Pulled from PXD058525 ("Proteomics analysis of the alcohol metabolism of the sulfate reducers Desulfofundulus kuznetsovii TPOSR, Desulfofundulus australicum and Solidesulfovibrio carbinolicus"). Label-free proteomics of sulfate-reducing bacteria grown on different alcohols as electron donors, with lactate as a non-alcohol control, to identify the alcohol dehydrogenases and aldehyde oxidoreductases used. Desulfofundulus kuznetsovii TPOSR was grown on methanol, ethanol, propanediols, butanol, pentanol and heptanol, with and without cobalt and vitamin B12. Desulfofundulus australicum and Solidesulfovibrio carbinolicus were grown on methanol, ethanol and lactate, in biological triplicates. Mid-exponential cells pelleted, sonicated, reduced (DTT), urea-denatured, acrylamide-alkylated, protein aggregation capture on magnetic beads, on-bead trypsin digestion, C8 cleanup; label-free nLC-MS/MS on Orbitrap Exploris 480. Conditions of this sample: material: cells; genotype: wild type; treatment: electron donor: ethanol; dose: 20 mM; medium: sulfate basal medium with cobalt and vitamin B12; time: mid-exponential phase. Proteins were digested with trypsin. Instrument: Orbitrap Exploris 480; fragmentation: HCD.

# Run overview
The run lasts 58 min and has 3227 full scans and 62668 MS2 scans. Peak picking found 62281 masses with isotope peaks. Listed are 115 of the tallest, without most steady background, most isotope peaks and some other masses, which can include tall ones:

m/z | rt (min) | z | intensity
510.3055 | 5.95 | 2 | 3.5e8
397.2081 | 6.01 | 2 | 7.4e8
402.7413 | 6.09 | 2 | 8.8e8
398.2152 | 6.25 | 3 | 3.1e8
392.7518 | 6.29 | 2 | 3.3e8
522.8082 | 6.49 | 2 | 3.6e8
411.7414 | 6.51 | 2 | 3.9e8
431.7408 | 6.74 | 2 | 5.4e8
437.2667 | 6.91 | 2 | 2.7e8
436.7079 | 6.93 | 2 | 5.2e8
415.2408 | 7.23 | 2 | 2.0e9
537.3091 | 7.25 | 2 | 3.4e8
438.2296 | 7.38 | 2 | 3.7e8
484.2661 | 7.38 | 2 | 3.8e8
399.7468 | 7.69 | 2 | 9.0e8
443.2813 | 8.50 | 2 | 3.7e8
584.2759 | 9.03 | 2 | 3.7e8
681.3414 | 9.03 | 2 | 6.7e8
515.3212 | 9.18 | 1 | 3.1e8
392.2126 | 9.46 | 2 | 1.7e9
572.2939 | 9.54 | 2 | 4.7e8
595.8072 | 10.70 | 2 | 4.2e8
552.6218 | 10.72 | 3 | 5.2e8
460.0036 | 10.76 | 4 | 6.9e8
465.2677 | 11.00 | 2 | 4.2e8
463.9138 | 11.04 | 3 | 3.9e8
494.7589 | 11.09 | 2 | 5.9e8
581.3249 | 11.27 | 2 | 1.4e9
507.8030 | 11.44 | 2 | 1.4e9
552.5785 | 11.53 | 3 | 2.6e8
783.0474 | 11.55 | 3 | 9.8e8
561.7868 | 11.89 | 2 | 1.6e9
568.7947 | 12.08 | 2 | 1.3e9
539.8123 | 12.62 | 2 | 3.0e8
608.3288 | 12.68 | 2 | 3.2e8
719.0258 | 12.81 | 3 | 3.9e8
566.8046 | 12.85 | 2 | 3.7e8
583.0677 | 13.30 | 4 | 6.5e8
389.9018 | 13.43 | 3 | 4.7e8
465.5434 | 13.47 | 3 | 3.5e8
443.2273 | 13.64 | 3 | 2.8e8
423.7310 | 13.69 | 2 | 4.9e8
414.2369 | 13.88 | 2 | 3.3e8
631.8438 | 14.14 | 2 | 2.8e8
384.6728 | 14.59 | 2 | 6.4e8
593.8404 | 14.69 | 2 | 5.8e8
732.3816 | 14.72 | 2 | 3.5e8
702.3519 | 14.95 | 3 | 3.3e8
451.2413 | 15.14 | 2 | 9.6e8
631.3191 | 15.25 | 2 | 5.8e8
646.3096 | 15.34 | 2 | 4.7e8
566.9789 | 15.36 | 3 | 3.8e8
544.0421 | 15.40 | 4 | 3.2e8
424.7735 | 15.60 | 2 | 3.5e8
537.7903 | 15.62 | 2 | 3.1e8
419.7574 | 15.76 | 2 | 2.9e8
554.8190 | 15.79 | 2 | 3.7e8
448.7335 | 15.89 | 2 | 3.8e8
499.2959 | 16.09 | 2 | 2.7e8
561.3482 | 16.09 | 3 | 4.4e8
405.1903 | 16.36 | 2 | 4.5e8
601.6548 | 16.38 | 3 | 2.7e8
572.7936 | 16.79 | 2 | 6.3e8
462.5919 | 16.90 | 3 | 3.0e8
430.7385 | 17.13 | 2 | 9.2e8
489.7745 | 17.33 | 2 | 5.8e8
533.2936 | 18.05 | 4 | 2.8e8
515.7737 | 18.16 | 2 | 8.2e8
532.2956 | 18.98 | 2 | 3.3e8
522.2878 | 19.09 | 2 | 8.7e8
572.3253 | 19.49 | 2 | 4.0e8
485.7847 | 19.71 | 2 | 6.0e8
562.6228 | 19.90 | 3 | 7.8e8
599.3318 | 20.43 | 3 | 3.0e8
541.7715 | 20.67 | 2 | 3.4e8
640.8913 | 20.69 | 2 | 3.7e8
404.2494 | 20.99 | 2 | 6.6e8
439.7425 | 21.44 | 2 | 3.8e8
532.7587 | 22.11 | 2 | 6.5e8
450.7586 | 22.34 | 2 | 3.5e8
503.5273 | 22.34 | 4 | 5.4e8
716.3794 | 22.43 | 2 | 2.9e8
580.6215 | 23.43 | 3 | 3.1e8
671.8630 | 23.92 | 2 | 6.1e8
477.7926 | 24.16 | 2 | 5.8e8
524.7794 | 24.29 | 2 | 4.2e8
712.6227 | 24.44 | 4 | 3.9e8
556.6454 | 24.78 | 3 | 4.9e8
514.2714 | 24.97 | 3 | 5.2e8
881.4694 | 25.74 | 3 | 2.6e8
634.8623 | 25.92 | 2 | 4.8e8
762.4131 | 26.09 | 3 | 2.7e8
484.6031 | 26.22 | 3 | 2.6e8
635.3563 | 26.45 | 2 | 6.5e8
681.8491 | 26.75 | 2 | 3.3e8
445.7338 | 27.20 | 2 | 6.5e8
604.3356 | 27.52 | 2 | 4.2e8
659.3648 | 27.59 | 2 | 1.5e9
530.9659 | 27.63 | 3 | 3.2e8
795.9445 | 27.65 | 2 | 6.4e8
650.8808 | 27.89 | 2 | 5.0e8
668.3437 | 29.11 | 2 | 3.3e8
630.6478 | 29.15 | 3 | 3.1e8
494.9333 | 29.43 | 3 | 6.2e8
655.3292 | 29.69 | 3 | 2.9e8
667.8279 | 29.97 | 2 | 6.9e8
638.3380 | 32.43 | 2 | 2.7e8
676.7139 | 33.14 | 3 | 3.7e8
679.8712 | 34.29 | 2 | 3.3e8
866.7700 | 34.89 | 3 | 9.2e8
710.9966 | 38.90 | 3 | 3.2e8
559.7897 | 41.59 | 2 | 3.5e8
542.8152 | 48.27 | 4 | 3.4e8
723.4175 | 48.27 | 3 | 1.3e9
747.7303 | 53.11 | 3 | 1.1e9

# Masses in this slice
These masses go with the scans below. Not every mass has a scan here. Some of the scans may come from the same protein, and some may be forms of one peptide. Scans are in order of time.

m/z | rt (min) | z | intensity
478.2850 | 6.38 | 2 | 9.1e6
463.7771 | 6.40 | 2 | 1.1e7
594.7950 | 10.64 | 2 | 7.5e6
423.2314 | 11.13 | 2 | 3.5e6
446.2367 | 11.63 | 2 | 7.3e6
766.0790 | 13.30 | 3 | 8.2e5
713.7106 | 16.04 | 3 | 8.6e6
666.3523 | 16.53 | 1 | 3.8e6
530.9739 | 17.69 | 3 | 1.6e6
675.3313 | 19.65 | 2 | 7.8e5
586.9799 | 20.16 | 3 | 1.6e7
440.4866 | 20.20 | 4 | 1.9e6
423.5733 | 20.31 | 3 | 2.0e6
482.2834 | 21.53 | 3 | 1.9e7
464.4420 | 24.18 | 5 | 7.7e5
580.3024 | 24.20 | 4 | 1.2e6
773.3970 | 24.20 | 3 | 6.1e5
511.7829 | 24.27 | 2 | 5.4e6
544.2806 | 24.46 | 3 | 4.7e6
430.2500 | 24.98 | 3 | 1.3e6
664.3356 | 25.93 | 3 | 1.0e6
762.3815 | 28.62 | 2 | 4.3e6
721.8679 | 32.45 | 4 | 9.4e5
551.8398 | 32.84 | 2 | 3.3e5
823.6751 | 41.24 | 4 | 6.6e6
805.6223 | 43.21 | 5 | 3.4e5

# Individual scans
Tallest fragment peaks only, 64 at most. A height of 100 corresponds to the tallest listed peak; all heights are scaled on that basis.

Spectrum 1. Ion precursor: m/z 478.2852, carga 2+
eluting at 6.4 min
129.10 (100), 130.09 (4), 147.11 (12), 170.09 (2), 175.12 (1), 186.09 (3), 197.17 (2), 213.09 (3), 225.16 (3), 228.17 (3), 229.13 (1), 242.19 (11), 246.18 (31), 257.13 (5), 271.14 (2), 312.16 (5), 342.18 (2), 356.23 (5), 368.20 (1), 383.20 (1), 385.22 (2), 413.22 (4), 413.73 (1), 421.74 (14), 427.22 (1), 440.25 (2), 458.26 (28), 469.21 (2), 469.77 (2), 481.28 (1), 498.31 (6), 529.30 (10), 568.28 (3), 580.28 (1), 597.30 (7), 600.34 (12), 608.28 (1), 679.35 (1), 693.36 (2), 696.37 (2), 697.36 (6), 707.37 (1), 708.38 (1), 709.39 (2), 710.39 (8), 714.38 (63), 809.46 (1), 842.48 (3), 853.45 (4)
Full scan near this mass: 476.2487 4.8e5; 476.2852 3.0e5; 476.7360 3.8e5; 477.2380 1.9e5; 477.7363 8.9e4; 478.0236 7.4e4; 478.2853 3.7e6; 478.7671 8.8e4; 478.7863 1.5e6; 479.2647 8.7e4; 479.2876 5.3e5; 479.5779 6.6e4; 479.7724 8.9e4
Explained peaks: y1-H2O (129.10), y7 (714.38), y2 (246.18), y4 (458.26), y8^2+ (421.74), y6 (600.34), y1 (147.11), b2 (242.19), y5 (529.30), b7 (710.39), y7-NH3 (697.36), b5 (498.31), internal PDV (312.16), internal NAA (257.13), b3 (356.23), y1-NH3 (130.09), y8 (842.48), internal NA (186.09), b2-NH3 (225.16), y2-H2O (228.17), internal PD (213.09), internal KNAA (385.22), parent-NH3^2+ (469.77), y4-H2O (440.25), b7-NH3 (693.36), y7-H2O (696.37), internal APDV (383.20), b5-NH3 (481.28), b8 (809.46)
Peptide candidates:
* LKNAAPDVK (confidence 99%)

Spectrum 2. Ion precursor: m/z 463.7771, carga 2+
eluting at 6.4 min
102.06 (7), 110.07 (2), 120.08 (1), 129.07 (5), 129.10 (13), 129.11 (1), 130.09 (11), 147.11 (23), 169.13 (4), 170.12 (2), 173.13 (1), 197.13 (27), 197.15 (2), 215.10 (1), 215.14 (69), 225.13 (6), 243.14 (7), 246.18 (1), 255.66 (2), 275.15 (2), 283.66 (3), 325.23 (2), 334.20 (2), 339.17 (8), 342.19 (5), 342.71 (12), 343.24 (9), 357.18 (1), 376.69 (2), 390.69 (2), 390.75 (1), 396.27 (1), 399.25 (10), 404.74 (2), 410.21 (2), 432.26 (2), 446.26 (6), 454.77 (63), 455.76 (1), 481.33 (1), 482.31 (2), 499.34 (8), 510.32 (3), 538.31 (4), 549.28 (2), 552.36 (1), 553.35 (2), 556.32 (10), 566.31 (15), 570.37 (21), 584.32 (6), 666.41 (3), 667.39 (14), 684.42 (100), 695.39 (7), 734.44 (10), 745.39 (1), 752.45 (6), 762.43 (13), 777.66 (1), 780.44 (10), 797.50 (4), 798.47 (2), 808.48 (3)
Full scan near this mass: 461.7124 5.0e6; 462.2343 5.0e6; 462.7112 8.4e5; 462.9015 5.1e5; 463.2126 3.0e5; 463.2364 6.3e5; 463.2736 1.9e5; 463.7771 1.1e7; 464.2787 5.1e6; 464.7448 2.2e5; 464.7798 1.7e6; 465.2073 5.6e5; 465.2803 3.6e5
Explained peaks: y6 (684.42), a2 (215.14), parent-H2O^2+ (454.77), internal PV (197.13), y1 (147.11), y5 (570.37), b5-H2O (566.31), y6-NH3 (667.39), y1-H2O (129.10), b7-H2O (762.43), y6^2+ (342.71), y1-NH3 (130.09), b7 (780.44), a5 (556.32), y7^2+ (399.25), y3 (343.24), y4 (499.34), b3-H2O (339.17), a1 (102.06), b2 (243.14), b5 (584.32), a7 (752.45), b2-H2O (225.13), internal NAR (342.19), internal PV-CO (169.13), y7 (797.50), b5-H2O^2+ (283.66), y5-NH3 (553.35), y6-NH3^2+ (334.20), b4-H2O (410.21), y4-NH3 (482.31), imm(R) (129.11), b3 (357.18), y7-NH3^2+ (390.75), y4-H2O (481.33), y2 (246.18)
Peptide candidates:
* EINARPVK (confidence 99%)

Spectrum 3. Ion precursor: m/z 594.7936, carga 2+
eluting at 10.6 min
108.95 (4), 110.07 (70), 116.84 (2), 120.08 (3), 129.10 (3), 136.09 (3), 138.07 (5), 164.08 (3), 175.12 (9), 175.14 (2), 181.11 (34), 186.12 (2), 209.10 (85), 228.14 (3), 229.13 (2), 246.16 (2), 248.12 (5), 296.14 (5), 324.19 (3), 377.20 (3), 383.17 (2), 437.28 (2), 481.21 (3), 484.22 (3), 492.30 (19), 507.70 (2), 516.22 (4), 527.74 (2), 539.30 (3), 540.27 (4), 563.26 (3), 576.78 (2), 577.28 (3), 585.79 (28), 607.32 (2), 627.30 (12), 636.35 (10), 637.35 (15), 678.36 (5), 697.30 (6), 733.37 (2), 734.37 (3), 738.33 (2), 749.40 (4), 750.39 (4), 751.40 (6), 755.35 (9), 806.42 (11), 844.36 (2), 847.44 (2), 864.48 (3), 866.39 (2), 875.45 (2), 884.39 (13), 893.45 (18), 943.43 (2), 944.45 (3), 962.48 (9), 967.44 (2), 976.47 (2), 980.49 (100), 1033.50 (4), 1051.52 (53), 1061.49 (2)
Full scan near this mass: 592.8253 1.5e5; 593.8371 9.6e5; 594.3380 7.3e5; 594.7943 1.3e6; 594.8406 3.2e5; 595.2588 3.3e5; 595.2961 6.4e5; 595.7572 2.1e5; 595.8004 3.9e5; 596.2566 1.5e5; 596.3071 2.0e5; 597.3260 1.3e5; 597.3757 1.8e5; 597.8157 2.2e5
Explained peaks: y10 (980.49), b2 (209.10), imm(H) (110.07), y11 (1051.52), a2 (181.11), parent-H2O^2+ (585.79), y4 (492.30), y9 (893.45), y8 (806.42), y10-H2O (962.48), y1 (175.12), b8 (697.30), b3 (296.14), y6 (678.36), y7 (749.40), y11-H2O (1033.50), imm(F) (120.08), y2 (246.16), y5 (607.32), y2-NH3 (229.13), b9 (844.36), b4 (383.17), b10 (943.43), y9-H2O (875.45)
Peptide candidates:
* HASSGAADFVAR (confidence 99%)
Further peaks fit a co-eluting peptide: ASM[Oxidation]EQSYMAR [z=2] - y3 (377.20), y5 (627.30), y6 (755.35), y7 (884.39)

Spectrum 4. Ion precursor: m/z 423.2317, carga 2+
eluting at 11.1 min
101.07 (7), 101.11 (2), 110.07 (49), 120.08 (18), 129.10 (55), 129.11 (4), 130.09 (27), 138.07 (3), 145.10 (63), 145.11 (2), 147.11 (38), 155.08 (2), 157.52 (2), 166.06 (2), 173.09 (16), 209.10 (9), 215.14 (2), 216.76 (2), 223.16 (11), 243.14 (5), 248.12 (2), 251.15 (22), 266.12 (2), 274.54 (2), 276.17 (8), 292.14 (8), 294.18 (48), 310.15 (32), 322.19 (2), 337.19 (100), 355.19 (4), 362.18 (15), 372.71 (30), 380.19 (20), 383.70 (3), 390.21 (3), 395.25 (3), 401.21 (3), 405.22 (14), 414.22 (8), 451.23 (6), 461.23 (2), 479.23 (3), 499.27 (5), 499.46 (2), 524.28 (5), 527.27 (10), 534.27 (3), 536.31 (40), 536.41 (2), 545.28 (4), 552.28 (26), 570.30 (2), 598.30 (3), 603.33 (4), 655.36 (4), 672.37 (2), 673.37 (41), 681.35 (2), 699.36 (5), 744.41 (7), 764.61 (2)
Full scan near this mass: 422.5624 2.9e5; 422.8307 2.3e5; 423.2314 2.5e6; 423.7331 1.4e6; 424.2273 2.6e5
Explained peaks: y5^2+ (337.19), a2 (145.10), y1-H2O (129.10), imm(H) (110.07), y2 (294.18), y5 (673.37), y4 (536.31), y1 (147.11), b3 (310.15), y6^2+ (372.71), y1-NH3 (130.09), b5 (552.28), internal HL (251.15), internal HLE (380.19), imm(F) (120.08), b2 (173.09), internal HLE-H2O (362.18), y3-H2O (405.22), internal HL-CO (223.16), internal HLEF (527.27), internal AH (209.10), b3-H2O (292.14), parent-H2O^2+ (414.22), y2-H2O (276.17), y6 (744.41), internal AHLE (451.23), b6 (699.36), a5 (524.28), internal LE (243.14), y5-H2O (655.36), b5-H2O (534.27), imm(K) (101.11), internal AHL (322.19), internal LE-CO (215.14), b2-H2O (155.08)
Peptide candidates:
* TAHLEFK (confidence 99%)

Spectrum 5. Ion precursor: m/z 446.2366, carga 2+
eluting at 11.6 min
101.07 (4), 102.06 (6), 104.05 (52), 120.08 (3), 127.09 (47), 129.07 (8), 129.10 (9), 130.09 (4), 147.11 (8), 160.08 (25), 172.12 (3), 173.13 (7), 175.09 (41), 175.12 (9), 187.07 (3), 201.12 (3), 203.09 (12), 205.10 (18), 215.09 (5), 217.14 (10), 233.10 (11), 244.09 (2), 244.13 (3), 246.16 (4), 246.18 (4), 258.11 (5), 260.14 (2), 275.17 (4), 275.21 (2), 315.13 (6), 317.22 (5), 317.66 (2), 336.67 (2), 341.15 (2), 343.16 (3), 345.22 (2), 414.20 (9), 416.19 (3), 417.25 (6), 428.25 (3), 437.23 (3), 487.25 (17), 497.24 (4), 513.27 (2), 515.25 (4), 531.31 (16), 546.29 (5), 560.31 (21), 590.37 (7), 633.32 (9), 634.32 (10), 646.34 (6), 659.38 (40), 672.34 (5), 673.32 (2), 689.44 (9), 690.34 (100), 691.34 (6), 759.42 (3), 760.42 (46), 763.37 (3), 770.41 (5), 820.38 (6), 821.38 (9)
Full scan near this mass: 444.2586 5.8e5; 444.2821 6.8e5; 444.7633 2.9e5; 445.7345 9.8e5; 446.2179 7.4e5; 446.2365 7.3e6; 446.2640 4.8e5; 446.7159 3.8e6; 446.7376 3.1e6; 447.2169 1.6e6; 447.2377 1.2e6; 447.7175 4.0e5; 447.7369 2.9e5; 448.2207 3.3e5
Explained peaks: imm(M) (104.05), y7 (760.42), y6 (659.38), y5 (560.31), a2 (205.10), b2 (233.10), y1-H2O (129.10), internal VDQA (414.20), y1 (147.11), internal DQA (315.13), y3 (317.22), b2-H2O (215.09), imm(Q) (101.07), y1-NH3 (130.09), y2 (246.18), y4-NH3 (428.25), internal VDQ (343.16)
Peptide candidates:
* MTVDQAVK (confidence 90%)
Further peaks fit a co-eluting peptide: AGEFPDGAK [z=2] - b2 (129.07), b3 (258.11), y3 (275.17), y5 (487.25), y6 (634.32), y7 (763.37)

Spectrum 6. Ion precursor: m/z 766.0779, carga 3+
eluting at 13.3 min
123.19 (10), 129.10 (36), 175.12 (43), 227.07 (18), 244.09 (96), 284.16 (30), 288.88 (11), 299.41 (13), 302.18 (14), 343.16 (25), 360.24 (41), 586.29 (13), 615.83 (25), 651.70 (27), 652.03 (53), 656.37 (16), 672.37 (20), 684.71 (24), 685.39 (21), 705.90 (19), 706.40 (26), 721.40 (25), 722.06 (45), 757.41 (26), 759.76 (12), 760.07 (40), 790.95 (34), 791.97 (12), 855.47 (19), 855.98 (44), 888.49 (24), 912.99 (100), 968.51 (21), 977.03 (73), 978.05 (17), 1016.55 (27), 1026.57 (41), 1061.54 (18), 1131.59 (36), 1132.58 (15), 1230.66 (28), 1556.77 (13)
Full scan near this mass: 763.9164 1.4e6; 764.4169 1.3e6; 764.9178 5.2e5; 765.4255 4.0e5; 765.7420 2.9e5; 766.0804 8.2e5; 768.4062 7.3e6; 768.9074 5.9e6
Explained peaks: y17^2+ (912.99), b2 (244.09), y18^2+ (977.03), y16^2+ M+1 (855.98), y1 (175.12), y19^2+ (1026.57), y3 (360.24), parent-NH3^3+ (760.07), y15^2+ (790.95), y13^2+ M+1 (706.40), b3 (343.16), y19^3+ (684.71), b18^2+ (968.51), y13^2+ (705.90), y16^2+ (855.47), b2-NH3 (227.07), y12^2+ (656.37), b5 (586.29)
Peptide candidates:
* DQVKDEGIVIQRPGTSPDGKR selected as M+1 (confidence 90%)

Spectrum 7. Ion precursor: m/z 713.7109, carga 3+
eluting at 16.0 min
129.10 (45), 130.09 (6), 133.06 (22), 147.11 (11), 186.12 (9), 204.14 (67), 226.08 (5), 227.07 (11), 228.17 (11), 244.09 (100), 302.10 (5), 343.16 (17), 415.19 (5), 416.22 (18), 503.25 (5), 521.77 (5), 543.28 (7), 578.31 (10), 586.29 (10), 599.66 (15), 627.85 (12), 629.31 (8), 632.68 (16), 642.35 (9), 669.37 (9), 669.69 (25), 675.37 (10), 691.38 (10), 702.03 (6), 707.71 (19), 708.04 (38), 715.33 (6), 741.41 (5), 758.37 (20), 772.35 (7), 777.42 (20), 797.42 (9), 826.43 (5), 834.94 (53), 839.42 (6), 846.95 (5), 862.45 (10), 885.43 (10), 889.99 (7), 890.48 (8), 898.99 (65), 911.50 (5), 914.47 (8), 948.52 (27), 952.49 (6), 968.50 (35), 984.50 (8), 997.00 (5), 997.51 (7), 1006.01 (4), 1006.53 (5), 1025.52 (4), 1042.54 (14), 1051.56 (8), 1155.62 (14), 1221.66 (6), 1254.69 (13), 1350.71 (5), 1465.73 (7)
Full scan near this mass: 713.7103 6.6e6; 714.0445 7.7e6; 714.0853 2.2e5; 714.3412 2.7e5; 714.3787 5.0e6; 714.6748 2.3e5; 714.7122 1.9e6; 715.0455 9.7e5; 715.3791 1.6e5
Explained peaks: b2 (244.09), y2 (204.14), y17^2+ (898.99), y16^2+ (834.94), y1-H2O (129.10), parent-NH3^3+ (708.04), b18^2+ (968.50), y18^2+ (948.52), y15^2+ (777.42), y8 (758.37), parent-H2O^3+ (707.71), y4 (416.22), b3 (343.16), y18^3+ (632.68), y17^3+ (599.66), y11 (1155.62), y10 (1042.54), y12 (1254.69), y12^2+ (627.85), internal VK (228.17), y1 (147.11), b2-NH3 (227.07), y11^2+ (578.31), b5 (586.29), y19^3+ (675.37), b12^2+ (691.38), b8 (885.43), b16^2+ (862.45), y2-H2O (186.12), y9 (914.47), b9 (984.50), y17-NH3^2+ (890.48), b19^2+ M+1 (997.51), b7 (772.35), y17-H2O^2+ (889.99), b6 (715.33), y1-NH3 (130.09), internal DEGI (415.19), y16-NH3^2+ (826.43), b19^2+ (997.00), internal DEG (302.10), y10^2+ (521.77), y5 (503.25), b2-H2O (226.08), y10-NH3 (1025.52)
Peptide candidates:
* DQVKDEGIVIQRPGTSPDGK (confidence 99%)

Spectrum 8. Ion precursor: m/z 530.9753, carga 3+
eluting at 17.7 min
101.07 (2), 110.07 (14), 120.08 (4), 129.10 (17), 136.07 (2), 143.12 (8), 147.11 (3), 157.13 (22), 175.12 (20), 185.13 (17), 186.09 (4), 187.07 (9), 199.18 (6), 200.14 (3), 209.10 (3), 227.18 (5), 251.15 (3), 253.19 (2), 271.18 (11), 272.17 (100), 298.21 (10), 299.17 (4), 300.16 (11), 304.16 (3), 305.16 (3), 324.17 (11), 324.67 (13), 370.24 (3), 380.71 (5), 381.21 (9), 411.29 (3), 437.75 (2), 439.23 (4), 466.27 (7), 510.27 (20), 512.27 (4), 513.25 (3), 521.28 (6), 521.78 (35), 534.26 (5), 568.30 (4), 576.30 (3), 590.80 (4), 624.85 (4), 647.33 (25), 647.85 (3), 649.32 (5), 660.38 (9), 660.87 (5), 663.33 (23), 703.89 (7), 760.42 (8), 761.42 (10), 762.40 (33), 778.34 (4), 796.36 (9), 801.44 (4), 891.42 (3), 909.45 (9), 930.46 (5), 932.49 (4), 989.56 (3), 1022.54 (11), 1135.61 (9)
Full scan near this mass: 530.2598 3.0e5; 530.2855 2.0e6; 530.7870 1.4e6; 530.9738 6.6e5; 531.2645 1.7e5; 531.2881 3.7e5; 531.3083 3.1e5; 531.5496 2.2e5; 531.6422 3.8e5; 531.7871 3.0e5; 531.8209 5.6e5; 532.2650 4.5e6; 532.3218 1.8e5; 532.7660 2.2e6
Explained peaks: y2 (272.17), a2 (157.13), y1 (175.12), b2 (185.13), imm(H) (110.07), b3 (298.21), b12^2+ (660.38), y12^2+ (703.89), y9^2+ (534.26), y8 (930.46), y10^2+ (590.80), b4 (411.29), b9 (989.56), imm(Q) (101.07)
Peptide candidates:
* ALILLHEAQSKDPR (confidence 99%)

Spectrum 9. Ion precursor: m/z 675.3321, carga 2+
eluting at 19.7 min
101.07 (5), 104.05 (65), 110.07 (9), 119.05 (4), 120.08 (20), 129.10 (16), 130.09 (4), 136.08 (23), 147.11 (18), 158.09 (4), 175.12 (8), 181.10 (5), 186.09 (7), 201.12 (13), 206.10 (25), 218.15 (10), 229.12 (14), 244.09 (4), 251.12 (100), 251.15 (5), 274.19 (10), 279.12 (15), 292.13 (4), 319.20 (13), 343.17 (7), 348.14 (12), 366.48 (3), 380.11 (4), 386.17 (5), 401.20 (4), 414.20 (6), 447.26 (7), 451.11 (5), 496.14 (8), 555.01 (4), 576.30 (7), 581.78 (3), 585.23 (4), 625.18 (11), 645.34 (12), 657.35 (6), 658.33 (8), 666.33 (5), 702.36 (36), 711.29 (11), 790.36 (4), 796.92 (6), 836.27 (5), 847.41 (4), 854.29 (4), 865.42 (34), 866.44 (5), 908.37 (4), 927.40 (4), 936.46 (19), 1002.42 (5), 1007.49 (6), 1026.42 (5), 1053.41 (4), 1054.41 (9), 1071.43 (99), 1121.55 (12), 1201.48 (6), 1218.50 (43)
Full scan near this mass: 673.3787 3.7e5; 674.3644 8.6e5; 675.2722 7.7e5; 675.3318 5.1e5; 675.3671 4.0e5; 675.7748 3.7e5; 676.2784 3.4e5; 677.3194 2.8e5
Explained peaks: y7 (702.36), y8 (865.42), imm(Y) (136.08), y9 (936.46), y1 (147.11), y1-H2O (129.10), b2 (229.12), a2 (201.12), y6 (645.34), y11 (1121.55), b3 (343.17), b4 (414.20), y10 (1007.49), parent-H2O^2+ (666.33), internal ENAA (386.17), y8-H2O (847.41), internal AYG (292.13), y1-NH3 (130.09)
Peptide candidates:
* VENAAYGPGASWK (confidence 99%)

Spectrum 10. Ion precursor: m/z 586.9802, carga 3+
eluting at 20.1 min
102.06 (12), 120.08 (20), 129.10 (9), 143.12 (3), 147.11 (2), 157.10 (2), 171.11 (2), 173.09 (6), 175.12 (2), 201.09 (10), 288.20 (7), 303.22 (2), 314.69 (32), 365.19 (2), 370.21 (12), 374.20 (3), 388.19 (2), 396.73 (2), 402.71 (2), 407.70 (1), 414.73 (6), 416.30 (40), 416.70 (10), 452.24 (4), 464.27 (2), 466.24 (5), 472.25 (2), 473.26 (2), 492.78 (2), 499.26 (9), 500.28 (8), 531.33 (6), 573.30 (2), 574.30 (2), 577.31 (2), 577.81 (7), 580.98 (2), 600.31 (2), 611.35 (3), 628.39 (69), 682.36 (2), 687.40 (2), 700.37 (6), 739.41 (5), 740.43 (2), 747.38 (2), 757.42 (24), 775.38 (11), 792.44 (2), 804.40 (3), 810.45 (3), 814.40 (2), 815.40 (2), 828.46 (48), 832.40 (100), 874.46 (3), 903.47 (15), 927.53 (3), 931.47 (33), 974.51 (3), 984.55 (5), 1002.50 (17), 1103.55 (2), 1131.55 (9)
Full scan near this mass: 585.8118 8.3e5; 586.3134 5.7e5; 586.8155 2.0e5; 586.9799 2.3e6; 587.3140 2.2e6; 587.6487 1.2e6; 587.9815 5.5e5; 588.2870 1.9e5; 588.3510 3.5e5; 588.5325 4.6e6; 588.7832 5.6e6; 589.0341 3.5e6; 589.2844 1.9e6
Explained peaks: b7 (832.40), y7 (828.46), y3 (416.30), b8 (931.47), y5^2+ (314.69), y6 (757.42), imm(F) (120.08), b9 (1002.50), a8 (903.47), y6-H2O^2+ (370.21), imm(E) (102.06), b6 (775.38), b7^2+ (416.70), internal AE (201.09), y1-H2O (129.10), b10 (1131.55), b4 (499.26), y4 (531.33), internal AE-CO (173.09), y7^2+ (414.73), y6-H2O (739.41), y9 (984.55), b8^2+ (466.24), a7 (804.40), y7-H2O (810.45), y8 (927.53), internal VA-CO (143.12), a9 (974.51), y9^2+ (492.78), internal VA (171.11), y2 (303.22), y8^2+ (464.27), a10 (1103.55), internal GV (157.10), b6^2+ (388.19), a6 (747.38), y1 (147.11), parent-H2O^3+ (580.98), b7-H2O^2+ (407.70)
Peptide candidates:
* NRIDEFGVAEPDIRK (confidence 98%)

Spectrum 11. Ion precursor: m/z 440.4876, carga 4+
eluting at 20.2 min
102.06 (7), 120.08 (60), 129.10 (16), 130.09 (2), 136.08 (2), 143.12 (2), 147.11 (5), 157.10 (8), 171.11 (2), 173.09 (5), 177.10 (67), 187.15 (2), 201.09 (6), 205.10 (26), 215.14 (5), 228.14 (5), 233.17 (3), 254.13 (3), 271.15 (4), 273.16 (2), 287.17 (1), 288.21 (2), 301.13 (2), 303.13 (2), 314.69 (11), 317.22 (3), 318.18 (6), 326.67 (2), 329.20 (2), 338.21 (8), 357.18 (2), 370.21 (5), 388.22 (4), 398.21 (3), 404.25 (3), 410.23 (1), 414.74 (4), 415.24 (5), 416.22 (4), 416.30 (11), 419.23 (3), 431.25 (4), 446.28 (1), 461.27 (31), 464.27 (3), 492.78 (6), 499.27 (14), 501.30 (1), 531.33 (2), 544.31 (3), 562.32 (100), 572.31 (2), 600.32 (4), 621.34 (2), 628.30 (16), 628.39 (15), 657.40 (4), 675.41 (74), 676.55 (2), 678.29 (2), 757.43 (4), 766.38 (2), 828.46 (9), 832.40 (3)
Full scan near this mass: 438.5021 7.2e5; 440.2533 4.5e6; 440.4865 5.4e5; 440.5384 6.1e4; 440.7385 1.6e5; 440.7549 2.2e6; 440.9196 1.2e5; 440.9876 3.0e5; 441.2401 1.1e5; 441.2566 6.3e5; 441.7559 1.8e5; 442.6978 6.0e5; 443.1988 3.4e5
The same neutral mass as scan 10, at another charge and at about the same time. Recurring here: that scan's y3, y4, y5^2+, y6, y7, y7^2+, y8^2+ and y9^2+.
Explained peaks: imm(F) (120.08), b5 (628.30), y1-H2O (129.10), y5 (628.39), b4 (499.27), y3 (416.30), y5^2+ (314.69), y7 (828.46), imm(E) (102.06), y9^2+ (492.78), y6-H2O^2+ (370.21), internal GVA (228.14), y1 (147.11), y6 (757.43), a5 (600.32), b2 (271.15), y7^2+ (414.74), b7 (832.40), y8^2+ (464.27), b2-NH3 (254.13), y4 (531.33), b2^2+ (136.08), internal GVAE (357.18), y1-NH3 (130.09)
Peptide candidates:
* NRIDEFGVAEPDIRK (confidence 99%)
Further peaks fit a co-eluting peptide: GFITGSGLK [z=2] - b2 (205.10), y3 (317.22), b3 (318.18), y4 (404.25), b4 (419.23), y5 (461.27), y6 (562.32), y7 (675.41)

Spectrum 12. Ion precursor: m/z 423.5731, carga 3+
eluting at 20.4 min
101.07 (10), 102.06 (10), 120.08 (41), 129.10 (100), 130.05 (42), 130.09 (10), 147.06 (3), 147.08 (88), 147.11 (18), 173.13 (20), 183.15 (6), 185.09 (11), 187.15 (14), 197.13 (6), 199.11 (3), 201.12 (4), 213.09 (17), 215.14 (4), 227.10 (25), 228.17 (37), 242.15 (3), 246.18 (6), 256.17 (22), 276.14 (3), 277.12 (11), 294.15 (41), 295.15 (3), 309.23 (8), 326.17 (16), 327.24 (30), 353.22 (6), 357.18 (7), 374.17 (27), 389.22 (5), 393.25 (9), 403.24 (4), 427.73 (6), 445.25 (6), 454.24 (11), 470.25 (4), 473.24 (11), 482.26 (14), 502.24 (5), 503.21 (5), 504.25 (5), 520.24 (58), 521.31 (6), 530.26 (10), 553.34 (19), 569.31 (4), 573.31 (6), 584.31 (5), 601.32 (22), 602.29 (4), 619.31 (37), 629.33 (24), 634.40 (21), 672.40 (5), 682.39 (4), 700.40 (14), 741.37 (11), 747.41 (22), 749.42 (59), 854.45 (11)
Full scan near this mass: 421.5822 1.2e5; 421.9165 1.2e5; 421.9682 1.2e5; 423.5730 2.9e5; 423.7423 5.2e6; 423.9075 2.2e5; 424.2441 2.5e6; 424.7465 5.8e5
Explained peaks: a2 (173.13), y8 (854.45), y7 (741.37), y8^2+ (427.73), y5 (569.31), y4 (470.25), b2 (201.12)
Peptide candidates:
* TVTILGDVAHSR (confidence 90%)
Further peaks fit a co-eluting peptide: VKVPEFQ [z=2] - y1 (147.08), b2 (228.17), y2 (294.15), b3 (327.24), y4 (520.24), b5 (553.34), y5 (619.31), b6 (700.40), y6 (747.41)

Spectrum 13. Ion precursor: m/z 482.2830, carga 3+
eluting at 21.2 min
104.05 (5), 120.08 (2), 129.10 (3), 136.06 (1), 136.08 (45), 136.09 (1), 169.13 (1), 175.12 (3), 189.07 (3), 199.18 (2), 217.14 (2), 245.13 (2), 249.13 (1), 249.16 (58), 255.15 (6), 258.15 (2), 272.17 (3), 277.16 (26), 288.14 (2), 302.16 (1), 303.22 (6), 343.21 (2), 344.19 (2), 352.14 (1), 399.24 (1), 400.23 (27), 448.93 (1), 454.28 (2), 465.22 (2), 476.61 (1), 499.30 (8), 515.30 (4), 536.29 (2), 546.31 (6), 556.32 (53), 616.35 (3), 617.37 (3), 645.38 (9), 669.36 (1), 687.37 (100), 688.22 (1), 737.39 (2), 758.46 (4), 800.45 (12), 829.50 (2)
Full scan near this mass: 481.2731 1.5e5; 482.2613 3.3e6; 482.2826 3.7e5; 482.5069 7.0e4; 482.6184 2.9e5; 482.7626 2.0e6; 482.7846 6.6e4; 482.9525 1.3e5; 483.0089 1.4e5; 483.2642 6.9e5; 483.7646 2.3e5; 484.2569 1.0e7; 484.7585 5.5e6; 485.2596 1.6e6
Explained peaks: y3-H2O (400.23), b5 (645.38), y2 (303.22), b4 (546.31), y4 (515.30), b6 (758.46), y5 (616.35), y1 (175.12), b7 (829.50), y4^2+ (258.15), imm(F) (120.08), b3 (399.24), parent-NH3^3+ (476.61)
Peptide candidates:
* RLEFVLATPDKR (confidence 99%)
Further peaks fit a co-eluting peptide: YLMGVGAPR [z=2] - y2 (272.17), b2 (277.16), y3 (343.21), b4 (465.22), y5 (499.30), y6 (556.32), y7 (687.37), y8 (800.45)

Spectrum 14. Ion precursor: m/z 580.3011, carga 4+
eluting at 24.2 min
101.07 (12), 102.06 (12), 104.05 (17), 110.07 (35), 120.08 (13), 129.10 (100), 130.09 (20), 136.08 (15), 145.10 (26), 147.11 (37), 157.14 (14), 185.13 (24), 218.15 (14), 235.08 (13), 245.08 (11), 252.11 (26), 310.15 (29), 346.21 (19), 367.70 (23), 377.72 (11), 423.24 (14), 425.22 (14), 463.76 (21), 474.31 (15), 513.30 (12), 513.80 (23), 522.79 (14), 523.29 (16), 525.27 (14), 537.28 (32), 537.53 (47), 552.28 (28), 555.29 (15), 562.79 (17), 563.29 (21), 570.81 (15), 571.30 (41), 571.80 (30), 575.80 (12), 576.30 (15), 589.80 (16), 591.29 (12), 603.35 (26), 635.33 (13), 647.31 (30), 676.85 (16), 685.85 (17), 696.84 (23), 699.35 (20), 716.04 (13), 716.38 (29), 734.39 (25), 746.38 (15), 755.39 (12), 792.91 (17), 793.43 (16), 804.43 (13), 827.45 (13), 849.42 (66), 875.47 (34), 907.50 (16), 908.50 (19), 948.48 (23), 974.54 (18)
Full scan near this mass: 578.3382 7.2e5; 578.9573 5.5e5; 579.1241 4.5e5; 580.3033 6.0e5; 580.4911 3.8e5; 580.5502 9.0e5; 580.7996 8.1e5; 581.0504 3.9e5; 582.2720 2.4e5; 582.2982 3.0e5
Compared with scan 4, this peptide measures about 1472.73 Da heavier. Recurring here: that scan's b3, b5, b6 and y1.
Explained peaks: y1-H2O (129.10), y7 (849.42), y18^4+ M+1 (537.53), y1 (147.11), imm(H) (110.07), y18^4+ (537.28), y11^2+ (647.31), b3 (310.15), y6-H2O (716.38), b5 (552.28), y5 (603.35), a2 (145.10), y6 (734.39), y8 (948.48), y6^2+ (367.70), y12^2+ (696.84), b8^2+ (463.76), b6 (699.35), y1-NH3 (130.09), y3 (346.21), b8-H2O (908.50), b14^2+ (792.91), b12^2+ (685.85), imm(M) (104.05), y10^2+ (589.80), b12-H2O^2+ (676.85), y13^2+ (746.38), b10^2+ (570.81), y4 (474.31), b4 (423.24), y7^2+ (425.22), y9^2+ (525.27), imm(F) (120.08), y18^3+ (716.04), b7 (827.45), b11^2+ (635.33), b9^2+ (513.30), parent-H2O^4+ (575.80), imm(E) (102.06), imm(Q) (101.07), internal DE (245.08)
Peptide candidates:
* TAHLEFKVVDETVDMEKAQK (confidence 99%)

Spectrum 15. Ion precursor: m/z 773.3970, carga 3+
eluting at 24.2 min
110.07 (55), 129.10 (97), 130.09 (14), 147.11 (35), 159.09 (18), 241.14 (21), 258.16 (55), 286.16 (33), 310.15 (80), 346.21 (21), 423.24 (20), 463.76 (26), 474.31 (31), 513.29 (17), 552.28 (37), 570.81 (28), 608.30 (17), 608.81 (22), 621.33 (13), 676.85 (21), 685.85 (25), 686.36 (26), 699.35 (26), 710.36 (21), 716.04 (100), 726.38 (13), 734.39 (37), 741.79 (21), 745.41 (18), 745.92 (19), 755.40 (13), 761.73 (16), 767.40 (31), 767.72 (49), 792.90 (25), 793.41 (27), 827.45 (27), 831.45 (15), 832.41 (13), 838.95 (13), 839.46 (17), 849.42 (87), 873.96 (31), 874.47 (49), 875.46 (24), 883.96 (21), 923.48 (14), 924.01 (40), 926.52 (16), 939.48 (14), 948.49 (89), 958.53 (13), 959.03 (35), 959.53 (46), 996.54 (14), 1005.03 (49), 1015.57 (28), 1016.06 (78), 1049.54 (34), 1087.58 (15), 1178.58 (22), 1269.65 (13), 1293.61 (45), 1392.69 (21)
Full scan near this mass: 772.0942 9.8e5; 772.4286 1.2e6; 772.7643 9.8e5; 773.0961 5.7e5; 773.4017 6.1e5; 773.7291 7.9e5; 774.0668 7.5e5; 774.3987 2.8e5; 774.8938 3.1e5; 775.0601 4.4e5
Same neutral mass as scan 14, at another charge and at about the same time. The peaks in common include scan 14's b14^2+, y1, y3, y4, y6, y7, y8 and y18^3+.
Explained peaks: y18^3+ (716.04), y1-H2O (129.10), y8 (948.49), y7 (849.42), b3 (310.15), imm(H) (110.07), parent-NH3^3+ (767.72), y17^2+ (1005.03), y11 (1293.61), y6 (734.39), b5 (552.28), y1 (147.11), y9 (1049.54), y4 (474.31), parent-H2O^3+ (767.40), b10^2+ (570.81), b14^2+ M+1 (793.41), b7 (827.45), b12^2+ M+1 (686.36), b6 (699.35), b8^2+ (463.76), b12^2+ (685.85), b14^2+ (792.90), y10 (1178.58), b12-H2O^2+ (676.85), y3 (346.21), y12 (1392.69), y15^2+ (883.96), b4 (423.24), b9^2+ (513.29), b8 (926.52), y16-H2O^2+ (939.48), y1-NH3 (130.09), b11 (1269.65), b13-H2O^2+ (726.38)
Peptide candidates:
* TAHLEFKVVDETVDMEKAQK (confidence 99%)

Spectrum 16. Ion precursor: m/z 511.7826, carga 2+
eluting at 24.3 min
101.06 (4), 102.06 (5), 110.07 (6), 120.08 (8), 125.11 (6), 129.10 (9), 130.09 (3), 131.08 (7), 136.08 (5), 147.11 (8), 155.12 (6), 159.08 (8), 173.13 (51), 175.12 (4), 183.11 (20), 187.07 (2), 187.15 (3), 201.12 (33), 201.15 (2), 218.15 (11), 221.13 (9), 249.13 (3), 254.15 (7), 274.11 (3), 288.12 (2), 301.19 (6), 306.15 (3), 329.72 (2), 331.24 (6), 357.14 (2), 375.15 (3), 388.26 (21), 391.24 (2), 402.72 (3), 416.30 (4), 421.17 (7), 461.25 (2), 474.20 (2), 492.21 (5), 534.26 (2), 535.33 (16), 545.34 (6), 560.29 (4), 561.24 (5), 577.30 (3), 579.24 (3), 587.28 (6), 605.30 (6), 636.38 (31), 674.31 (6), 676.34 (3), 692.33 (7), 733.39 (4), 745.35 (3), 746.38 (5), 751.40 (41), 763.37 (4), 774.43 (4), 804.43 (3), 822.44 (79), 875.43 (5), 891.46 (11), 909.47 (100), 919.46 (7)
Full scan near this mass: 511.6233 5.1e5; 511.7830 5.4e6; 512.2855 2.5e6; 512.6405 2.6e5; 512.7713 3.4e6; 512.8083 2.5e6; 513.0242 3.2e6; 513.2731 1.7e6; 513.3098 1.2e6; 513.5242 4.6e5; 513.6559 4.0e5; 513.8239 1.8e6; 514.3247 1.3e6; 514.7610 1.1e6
Explained peaks: y9 (909.47), y8 (822.44), a2 (173.13), y7 (751.40), b2 (201.12), y6 (636.38), y4 (388.26), b2-H2O (183.11), y5 (535.33), y9-H2O (891.46), y2 (218.15), y1-H2O (129.10), internal TF-CO (221.13), internal SA (159.08), y1 (147.11), imm(F) (120.08), b7 (692.33), b3-H2O (254.15), internal SA-CO (131.08), internal DTFG (421.17), y3 (331.24), b7-H2O (674.31), y7-H2O (733.39), y1-NH3 (130.09), internal SAD (274.11), internal TFG (306.15), y8-H2O^2+ (402.72), y8-H2O (804.43), internal TF (249.13), internal SADT (375.15), internal ADT (288.12), internal AD (187.07)
Peptide candidates:
* LSADTFGLAK (confidence 99%)

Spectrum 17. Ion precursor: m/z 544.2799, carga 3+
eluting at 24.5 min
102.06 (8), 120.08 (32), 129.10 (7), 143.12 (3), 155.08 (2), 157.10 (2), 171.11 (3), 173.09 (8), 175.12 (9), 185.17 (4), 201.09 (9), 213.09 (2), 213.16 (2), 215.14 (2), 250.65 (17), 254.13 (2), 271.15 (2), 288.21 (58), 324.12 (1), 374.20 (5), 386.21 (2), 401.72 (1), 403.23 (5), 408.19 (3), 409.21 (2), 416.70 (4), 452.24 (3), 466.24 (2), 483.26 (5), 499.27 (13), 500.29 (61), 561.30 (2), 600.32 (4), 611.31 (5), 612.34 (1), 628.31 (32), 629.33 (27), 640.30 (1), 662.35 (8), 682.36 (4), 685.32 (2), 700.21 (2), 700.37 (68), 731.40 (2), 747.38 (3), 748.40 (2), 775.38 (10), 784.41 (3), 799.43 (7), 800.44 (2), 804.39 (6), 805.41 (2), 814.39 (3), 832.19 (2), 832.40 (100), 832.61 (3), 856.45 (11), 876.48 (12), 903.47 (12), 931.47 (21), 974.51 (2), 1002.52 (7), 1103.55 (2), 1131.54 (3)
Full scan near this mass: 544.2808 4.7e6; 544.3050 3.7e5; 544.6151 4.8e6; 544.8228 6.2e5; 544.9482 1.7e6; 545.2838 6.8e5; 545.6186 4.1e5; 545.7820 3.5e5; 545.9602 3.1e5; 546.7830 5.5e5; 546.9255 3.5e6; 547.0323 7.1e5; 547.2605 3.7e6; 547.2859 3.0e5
Relative to scan 10, the neutral mass is about 128.10 Da lighter. Recurring here: that scan's b4, b6, b7, b7^2+, b8, b8^2+, b9 and b10. Shifted by that mass, divided by the ion's charge: scan 10's y2 to 175.12 (y1 here), y3 to 288.21 (y2 here), y4 to 403.23 (y3 here), y5^2+ to 250.65 (y4^2+ here), y6 to 629.33 (y5 here).
Explained peaks: b7 (832.40), y6 (700.37), y4 (500.29), y2 (288.21), b5 (628.31), imm(F) (120.08), y5 (629.33), b8 (931.47), y4^2+ (250.65), b4 (499.27), a8 (903.47), y8 (856.45), b6 (775.38), internal AE (201.09), y1 (175.12), imm(E) (102.06), internal AE-CO (173.09), internal GV-CO (129.10), y7 (799.43), b9 (1002.52), y4-NH3 (483.26), y3 (403.23), y5-H2O (611.31), y6-H2O (682.36), b7^2+ (416.70), a5 (600.32), a6 (747.38), b7-H2O (814.39), internal VA-CO (143.12), internal VA (171.11), b10 (1131.54), b7-NH3^2+ (408.19), a9 (974.51), y3-NH3 (386.21), b8^2+ (466.24), internal GV (157.10), b2-NH3 (254.13), b2 (271.15), a10 (1103.55)
Peptide candidates:
* NRIDEFGVAEPDIR (confidence 99%)

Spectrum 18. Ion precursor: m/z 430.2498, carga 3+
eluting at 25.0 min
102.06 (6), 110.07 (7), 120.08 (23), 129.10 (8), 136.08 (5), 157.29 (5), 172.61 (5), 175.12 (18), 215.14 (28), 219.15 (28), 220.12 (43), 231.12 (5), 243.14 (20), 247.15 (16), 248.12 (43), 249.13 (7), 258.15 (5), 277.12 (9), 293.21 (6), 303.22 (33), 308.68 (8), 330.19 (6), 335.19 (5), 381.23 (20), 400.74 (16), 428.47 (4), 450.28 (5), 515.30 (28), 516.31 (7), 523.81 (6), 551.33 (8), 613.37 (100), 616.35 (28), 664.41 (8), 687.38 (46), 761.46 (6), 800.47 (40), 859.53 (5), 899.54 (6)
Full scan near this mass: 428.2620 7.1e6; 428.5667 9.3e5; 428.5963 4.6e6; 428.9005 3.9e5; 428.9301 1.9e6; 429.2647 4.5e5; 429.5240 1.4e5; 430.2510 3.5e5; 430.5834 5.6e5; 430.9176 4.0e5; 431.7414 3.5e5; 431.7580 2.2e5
Compared with scan 13, the neutral mass is about 156.10 Da lighter. Recurring here: that scan's y1, y2, y4, y4^2+ and y5. Moved by the same mass: that scan's b3 to 243.14 (b2 here).
Explained peaks: y6 (687.38), y7 (800.47), y2 (303.22), internal FV-CO (219.15), y4 (515.30), y5 (616.35), a2 (215.14), imm(F) (120.08), b2 (243.14), y1 (175.12), y7^2+ (400.74), internal FV (247.15), internal EF (277.12), y5^2+ (308.68), internal EF-CO (249.13), imm(E) (102.06), y9^2+ (523.81), y8 (899.54), y4^2+ (258.15), y6-H2O^2+ (335.19), y8^2+ (450.28)
Peptide candidates:
* LEFVLATPDKR (confidence 99%)

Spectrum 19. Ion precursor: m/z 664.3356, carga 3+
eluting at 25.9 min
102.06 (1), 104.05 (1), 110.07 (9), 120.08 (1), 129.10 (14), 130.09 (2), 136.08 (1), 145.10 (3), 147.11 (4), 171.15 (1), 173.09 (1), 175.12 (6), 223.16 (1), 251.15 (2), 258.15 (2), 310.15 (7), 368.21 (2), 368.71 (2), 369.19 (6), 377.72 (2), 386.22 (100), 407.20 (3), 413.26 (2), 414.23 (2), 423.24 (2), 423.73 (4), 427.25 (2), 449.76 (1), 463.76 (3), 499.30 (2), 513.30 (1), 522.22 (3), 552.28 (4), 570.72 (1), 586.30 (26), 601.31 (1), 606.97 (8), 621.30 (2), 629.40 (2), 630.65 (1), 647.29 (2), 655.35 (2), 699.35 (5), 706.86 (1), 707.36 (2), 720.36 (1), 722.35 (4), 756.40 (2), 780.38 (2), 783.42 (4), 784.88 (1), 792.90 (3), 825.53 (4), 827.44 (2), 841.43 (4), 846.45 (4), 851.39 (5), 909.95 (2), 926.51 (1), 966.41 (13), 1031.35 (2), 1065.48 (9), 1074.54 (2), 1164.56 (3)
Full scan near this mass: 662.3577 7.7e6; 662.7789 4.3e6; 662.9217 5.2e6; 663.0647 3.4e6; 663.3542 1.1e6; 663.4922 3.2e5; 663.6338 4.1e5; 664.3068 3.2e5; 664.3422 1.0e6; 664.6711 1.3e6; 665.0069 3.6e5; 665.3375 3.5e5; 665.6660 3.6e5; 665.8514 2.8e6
Relative to scan 15, this peptide measures about 327.18 Da lighter. Shared peaks include that scan's b5, b6, b7, b8, b8^2+, b9^2+, b14^2+ and y1. Moved by the same mass: that scan's y6 to 407.20 (y3 here), y7 to 522.22 (y4 here), y8 to 621.30 (y5 here), y9 to 722.35 (y6 here), y10 to 851.39 (y7 here).
Explained peaks: y1-H2O (129.10), y8 (966.41), y9 (1065.48), imm(H) (110.07), y15^3+ (606.97), b3 (310.15), y7 (851.39), b6 (699.35), y1 (147.11), b5 (552.28), y6 (722.35), y14^2+ (841.43), b8^2+ (463.76), y10 (1164.56), y3 (407.20), y4 (522.22), b14^2+ (792.90), a2 (145.10), y1-NH3 (130.09), y5 (621.30), b7 (827.44), y2-H2O (258.15), b7^2+ (414.23), y15^2+ (909.95), b4 (423.24), y13^2+ (784.88), imm(M) (104.05), imm(F) (120.08), b8 (926.51), b9^2+ (513.30), y16^3+ (630.65), y12^2+ (720.36), imm(E) (102.06), b2 (173.09)
Peptide candidates:
* TAHLEFKVVDETVDMEK (confidence 99%)

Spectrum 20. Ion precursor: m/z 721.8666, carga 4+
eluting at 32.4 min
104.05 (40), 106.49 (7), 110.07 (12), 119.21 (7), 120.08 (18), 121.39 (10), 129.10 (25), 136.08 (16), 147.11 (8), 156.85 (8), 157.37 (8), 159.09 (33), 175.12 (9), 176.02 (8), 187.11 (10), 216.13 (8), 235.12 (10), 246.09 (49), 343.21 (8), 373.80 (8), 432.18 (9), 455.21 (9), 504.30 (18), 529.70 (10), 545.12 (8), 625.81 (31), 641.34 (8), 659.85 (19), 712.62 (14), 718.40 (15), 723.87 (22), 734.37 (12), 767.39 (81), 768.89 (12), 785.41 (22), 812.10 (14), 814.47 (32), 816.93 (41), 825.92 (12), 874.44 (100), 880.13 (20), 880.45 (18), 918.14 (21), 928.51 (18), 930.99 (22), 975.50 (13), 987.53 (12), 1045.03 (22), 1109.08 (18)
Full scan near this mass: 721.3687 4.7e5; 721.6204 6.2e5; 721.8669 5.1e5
Explained peaks: y15^2+ (874.44), y13^2+ (767.39), b2 (246.09), y14^2+ (816.93), imm(M) (104.05), imm(W) (159.09), b10^2+ (625.81), y12^2+ (723.87), y18^2+ (1045.03), y16^2+ (930.99), y20^3+ (785.41), y11^2+ (659.85), y4 (504.30), y19^2+ (1109.08), y6 (718.40), imm(H) (110.07), y17^2+ (987.53), internal PH (235.12), internal VS (187.11), b3 (432.18), y1 (175.12), b7^2+ (455.21)
Peptide candidates:
* MNWPHKDLLDVSQLSREDVDVVMR selected as M+2 (confidence 99%)

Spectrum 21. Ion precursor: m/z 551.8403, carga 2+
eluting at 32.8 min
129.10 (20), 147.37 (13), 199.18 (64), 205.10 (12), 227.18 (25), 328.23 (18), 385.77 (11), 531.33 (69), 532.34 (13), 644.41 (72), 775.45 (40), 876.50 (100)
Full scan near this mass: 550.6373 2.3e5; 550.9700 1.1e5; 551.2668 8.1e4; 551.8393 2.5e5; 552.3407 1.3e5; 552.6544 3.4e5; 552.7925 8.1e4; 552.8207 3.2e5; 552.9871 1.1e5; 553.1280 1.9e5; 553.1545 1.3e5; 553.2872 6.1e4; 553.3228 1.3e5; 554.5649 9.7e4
Explained peaks: y8 (876.50), y6 (644.41), y5 (531.33), a2 (199.18), y7 (775.45), b2 (227.18), b3 (328.23)
Peptide candidates:
* LLTMLGVTVR (confidence 90%)

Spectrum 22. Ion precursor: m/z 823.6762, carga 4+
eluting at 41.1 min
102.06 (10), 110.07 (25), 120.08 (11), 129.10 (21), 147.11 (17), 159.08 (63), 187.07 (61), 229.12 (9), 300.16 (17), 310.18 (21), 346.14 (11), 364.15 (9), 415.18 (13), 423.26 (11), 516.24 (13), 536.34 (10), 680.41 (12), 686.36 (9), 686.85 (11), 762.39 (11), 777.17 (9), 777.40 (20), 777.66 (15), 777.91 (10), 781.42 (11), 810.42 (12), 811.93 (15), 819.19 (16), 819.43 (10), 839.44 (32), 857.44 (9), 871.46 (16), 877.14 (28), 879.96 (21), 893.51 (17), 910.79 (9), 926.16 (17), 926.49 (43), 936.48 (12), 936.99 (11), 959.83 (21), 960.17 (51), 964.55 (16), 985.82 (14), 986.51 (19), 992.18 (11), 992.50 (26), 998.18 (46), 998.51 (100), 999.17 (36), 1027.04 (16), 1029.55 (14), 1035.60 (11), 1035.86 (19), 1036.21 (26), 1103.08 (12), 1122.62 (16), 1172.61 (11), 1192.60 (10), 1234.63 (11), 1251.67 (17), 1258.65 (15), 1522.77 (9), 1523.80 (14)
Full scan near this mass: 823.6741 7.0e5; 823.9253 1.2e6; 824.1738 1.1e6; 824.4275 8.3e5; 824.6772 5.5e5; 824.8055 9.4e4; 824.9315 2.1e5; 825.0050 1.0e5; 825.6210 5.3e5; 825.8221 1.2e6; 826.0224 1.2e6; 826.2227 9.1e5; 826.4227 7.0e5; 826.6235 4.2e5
Explained peaks: y27^3+ M+1 (998.51), a2 (159.08), b2 (187.07), y26^3+ M+1 (960.17), y27^3+ (998.18), y25^3+ M+1 (926.49), y23^3+ (839.44), y24^3+ (877.14), imm(H) (110.07), y2 (310.18), y16^2+ (879.96), y26^3+ (959.83), y1-H2O (129.10), y28^3+ (1035.86), b3 (300.16), y7 (893.51), y11 (1251.67), y1 (147.11), y25^3+ (926.16), y8 (964.55), y10 (1122.62), y16-NH3^2+ (871.46), y23^2+ (1258.65), y19^2+ (1029.55), b4 (415.18), b5 (516.24), y20^2+ (1103.08), y22^3+ (810.42), y9 (1035.60), y3 (423.26), internal DTF-H2O (346.14), y21^3+ (781.42), imm(F) (120.08), y11-NH3 (1234.63), imm(E) (102.06), y4 (536.34), internal DTF (364.15), y14 (1522.77), internal LD (229.12)
Peptide candidates:
* DALDTFLSSHFSVLHVDGVESAADNKLLYK (confidence 99%)

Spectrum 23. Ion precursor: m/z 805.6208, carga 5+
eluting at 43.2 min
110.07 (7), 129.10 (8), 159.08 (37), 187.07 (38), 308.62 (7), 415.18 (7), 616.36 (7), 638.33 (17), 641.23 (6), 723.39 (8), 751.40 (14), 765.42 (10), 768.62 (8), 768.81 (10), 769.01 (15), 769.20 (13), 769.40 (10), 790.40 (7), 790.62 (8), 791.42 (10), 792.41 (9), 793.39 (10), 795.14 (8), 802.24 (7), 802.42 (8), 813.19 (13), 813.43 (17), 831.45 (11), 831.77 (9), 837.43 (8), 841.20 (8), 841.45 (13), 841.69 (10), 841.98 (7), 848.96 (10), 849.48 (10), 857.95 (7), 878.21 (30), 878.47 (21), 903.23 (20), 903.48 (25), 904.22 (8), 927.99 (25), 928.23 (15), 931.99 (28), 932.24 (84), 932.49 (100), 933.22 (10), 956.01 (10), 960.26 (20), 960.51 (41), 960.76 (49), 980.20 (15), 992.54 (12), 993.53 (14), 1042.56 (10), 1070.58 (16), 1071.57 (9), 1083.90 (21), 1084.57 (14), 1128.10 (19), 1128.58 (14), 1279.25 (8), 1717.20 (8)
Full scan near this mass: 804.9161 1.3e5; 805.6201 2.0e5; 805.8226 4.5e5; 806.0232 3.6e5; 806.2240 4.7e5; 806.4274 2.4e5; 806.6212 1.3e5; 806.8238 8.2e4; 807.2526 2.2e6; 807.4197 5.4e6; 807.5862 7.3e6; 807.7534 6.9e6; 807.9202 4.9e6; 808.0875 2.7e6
Relative to scan 22, this peptide measures about 732.39 Da heavier. Shared peaks include that scan's b2 and b4. Moved by the same mass: that scan's y2 to 1042.56 (y8 here).
Explained peaks: b2 (187.07), a2 (159.08), y16^2+ (927.99), y20^2+ (1128.10), y5 (638.33), y19^2+ (1070.58), y6 (751.40), y17^2+ (992.54), y8 (1042.56), y14^2+ (848.96), imm(H) (110.07), b4 (415.18)
Peptide candidates:
* DALDTFLSSHFSVLHVDGVESAADNKLLYKLSFTQR (confidence 90%)

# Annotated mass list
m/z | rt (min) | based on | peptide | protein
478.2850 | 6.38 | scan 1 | LKNAAPDVK | pyrB
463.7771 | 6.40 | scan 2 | EINARPVK | pyrB
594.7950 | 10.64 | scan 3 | HASSGAADFVAR | pyrB
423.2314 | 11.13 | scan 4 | TAHLEFK | secD
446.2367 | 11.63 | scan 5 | MTVDQAVK | secD
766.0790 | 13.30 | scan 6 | DQVKDEGIVIQRPGTSPDGKR selected as M+1 | secD
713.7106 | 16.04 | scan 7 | DQVKDEGIVIQRPGTSPDGK | secD
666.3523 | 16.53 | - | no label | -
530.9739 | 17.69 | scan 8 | ALILLHEAQSKDPR | N-acetylmuramoyl-L-alanine amidase (A0A4P6I1G1)
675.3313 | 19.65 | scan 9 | VENAAYGPGASWK | N-acetylmuramoyl-L-alanine amidase (A0A4P6I1G1)
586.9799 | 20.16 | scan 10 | NRIDEFGVAEPDIRK | secD
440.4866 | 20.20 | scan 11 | NRIDEFGVAEPDIRK | secD
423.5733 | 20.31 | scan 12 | TVTILGDVAHSR | pyrB
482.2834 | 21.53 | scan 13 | RLEFVLATPDKR | secD
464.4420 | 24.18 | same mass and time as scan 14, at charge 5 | TAHLEFKVVDETVDMEKAQK | secD
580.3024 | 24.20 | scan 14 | TAHLEFKVVDETVDMEKAQK | secD
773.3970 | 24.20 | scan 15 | TAHLEFKVVDETVDMEKAQK | secD
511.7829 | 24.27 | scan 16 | LSADTFGLAK | pyrB
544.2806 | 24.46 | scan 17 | NRIDEFGVAEPDIR | secD
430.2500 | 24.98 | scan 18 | LEFVLATPDKR | secD
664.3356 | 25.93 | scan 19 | TAHLEFKVVDETVDMEK | secD
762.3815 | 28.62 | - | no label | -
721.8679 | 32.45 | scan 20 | MNWPHKDLLDVSQLSREDVDVVMR selected as M+2 | pyrB
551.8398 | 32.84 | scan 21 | LLTMLGVTVR | pyrB
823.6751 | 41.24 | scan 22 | DALDTFLSSHFSVLHVDGVESAADNKLLYK | secD
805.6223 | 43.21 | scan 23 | DALDTFLSSHFSVLHVDGVESAADNKLLYKLSFTQR | secD

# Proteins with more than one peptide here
- Scans 1, 2, 3, 12, 16, 20 and 21: 7 peptides of Aspartate carbamoyltransferase (pyrB, A0A4P6HX06, Solidesulfovibrio carbinolicus). These scans cover residues 1-24, 31-38, 70-79, 109-120, 159-170, 178-187 and 252-260 of its 313 residues.
- Scans 4, 5, 6, 7, 10, 11, 13, 14, 15, 17, 18, 19, 22 and 23: 12 peptides of Protein translocase subunit SecD (secD, A0A4P6HNP5, Solidesulfovibrio carbinolicus). These scans cover residues 79-146, 154-161, 165-179 and 205-224 of its 534 residues.
- Scans 8 and 9: 2 peptides of N-acetylmuramoyl-L-alanine amidase (C3Y92_10425, A0A4P6I1G1, Solidesulfovibrio carbinolicus). These scans cover residues 49-62 and 266-278 of its 389 residues.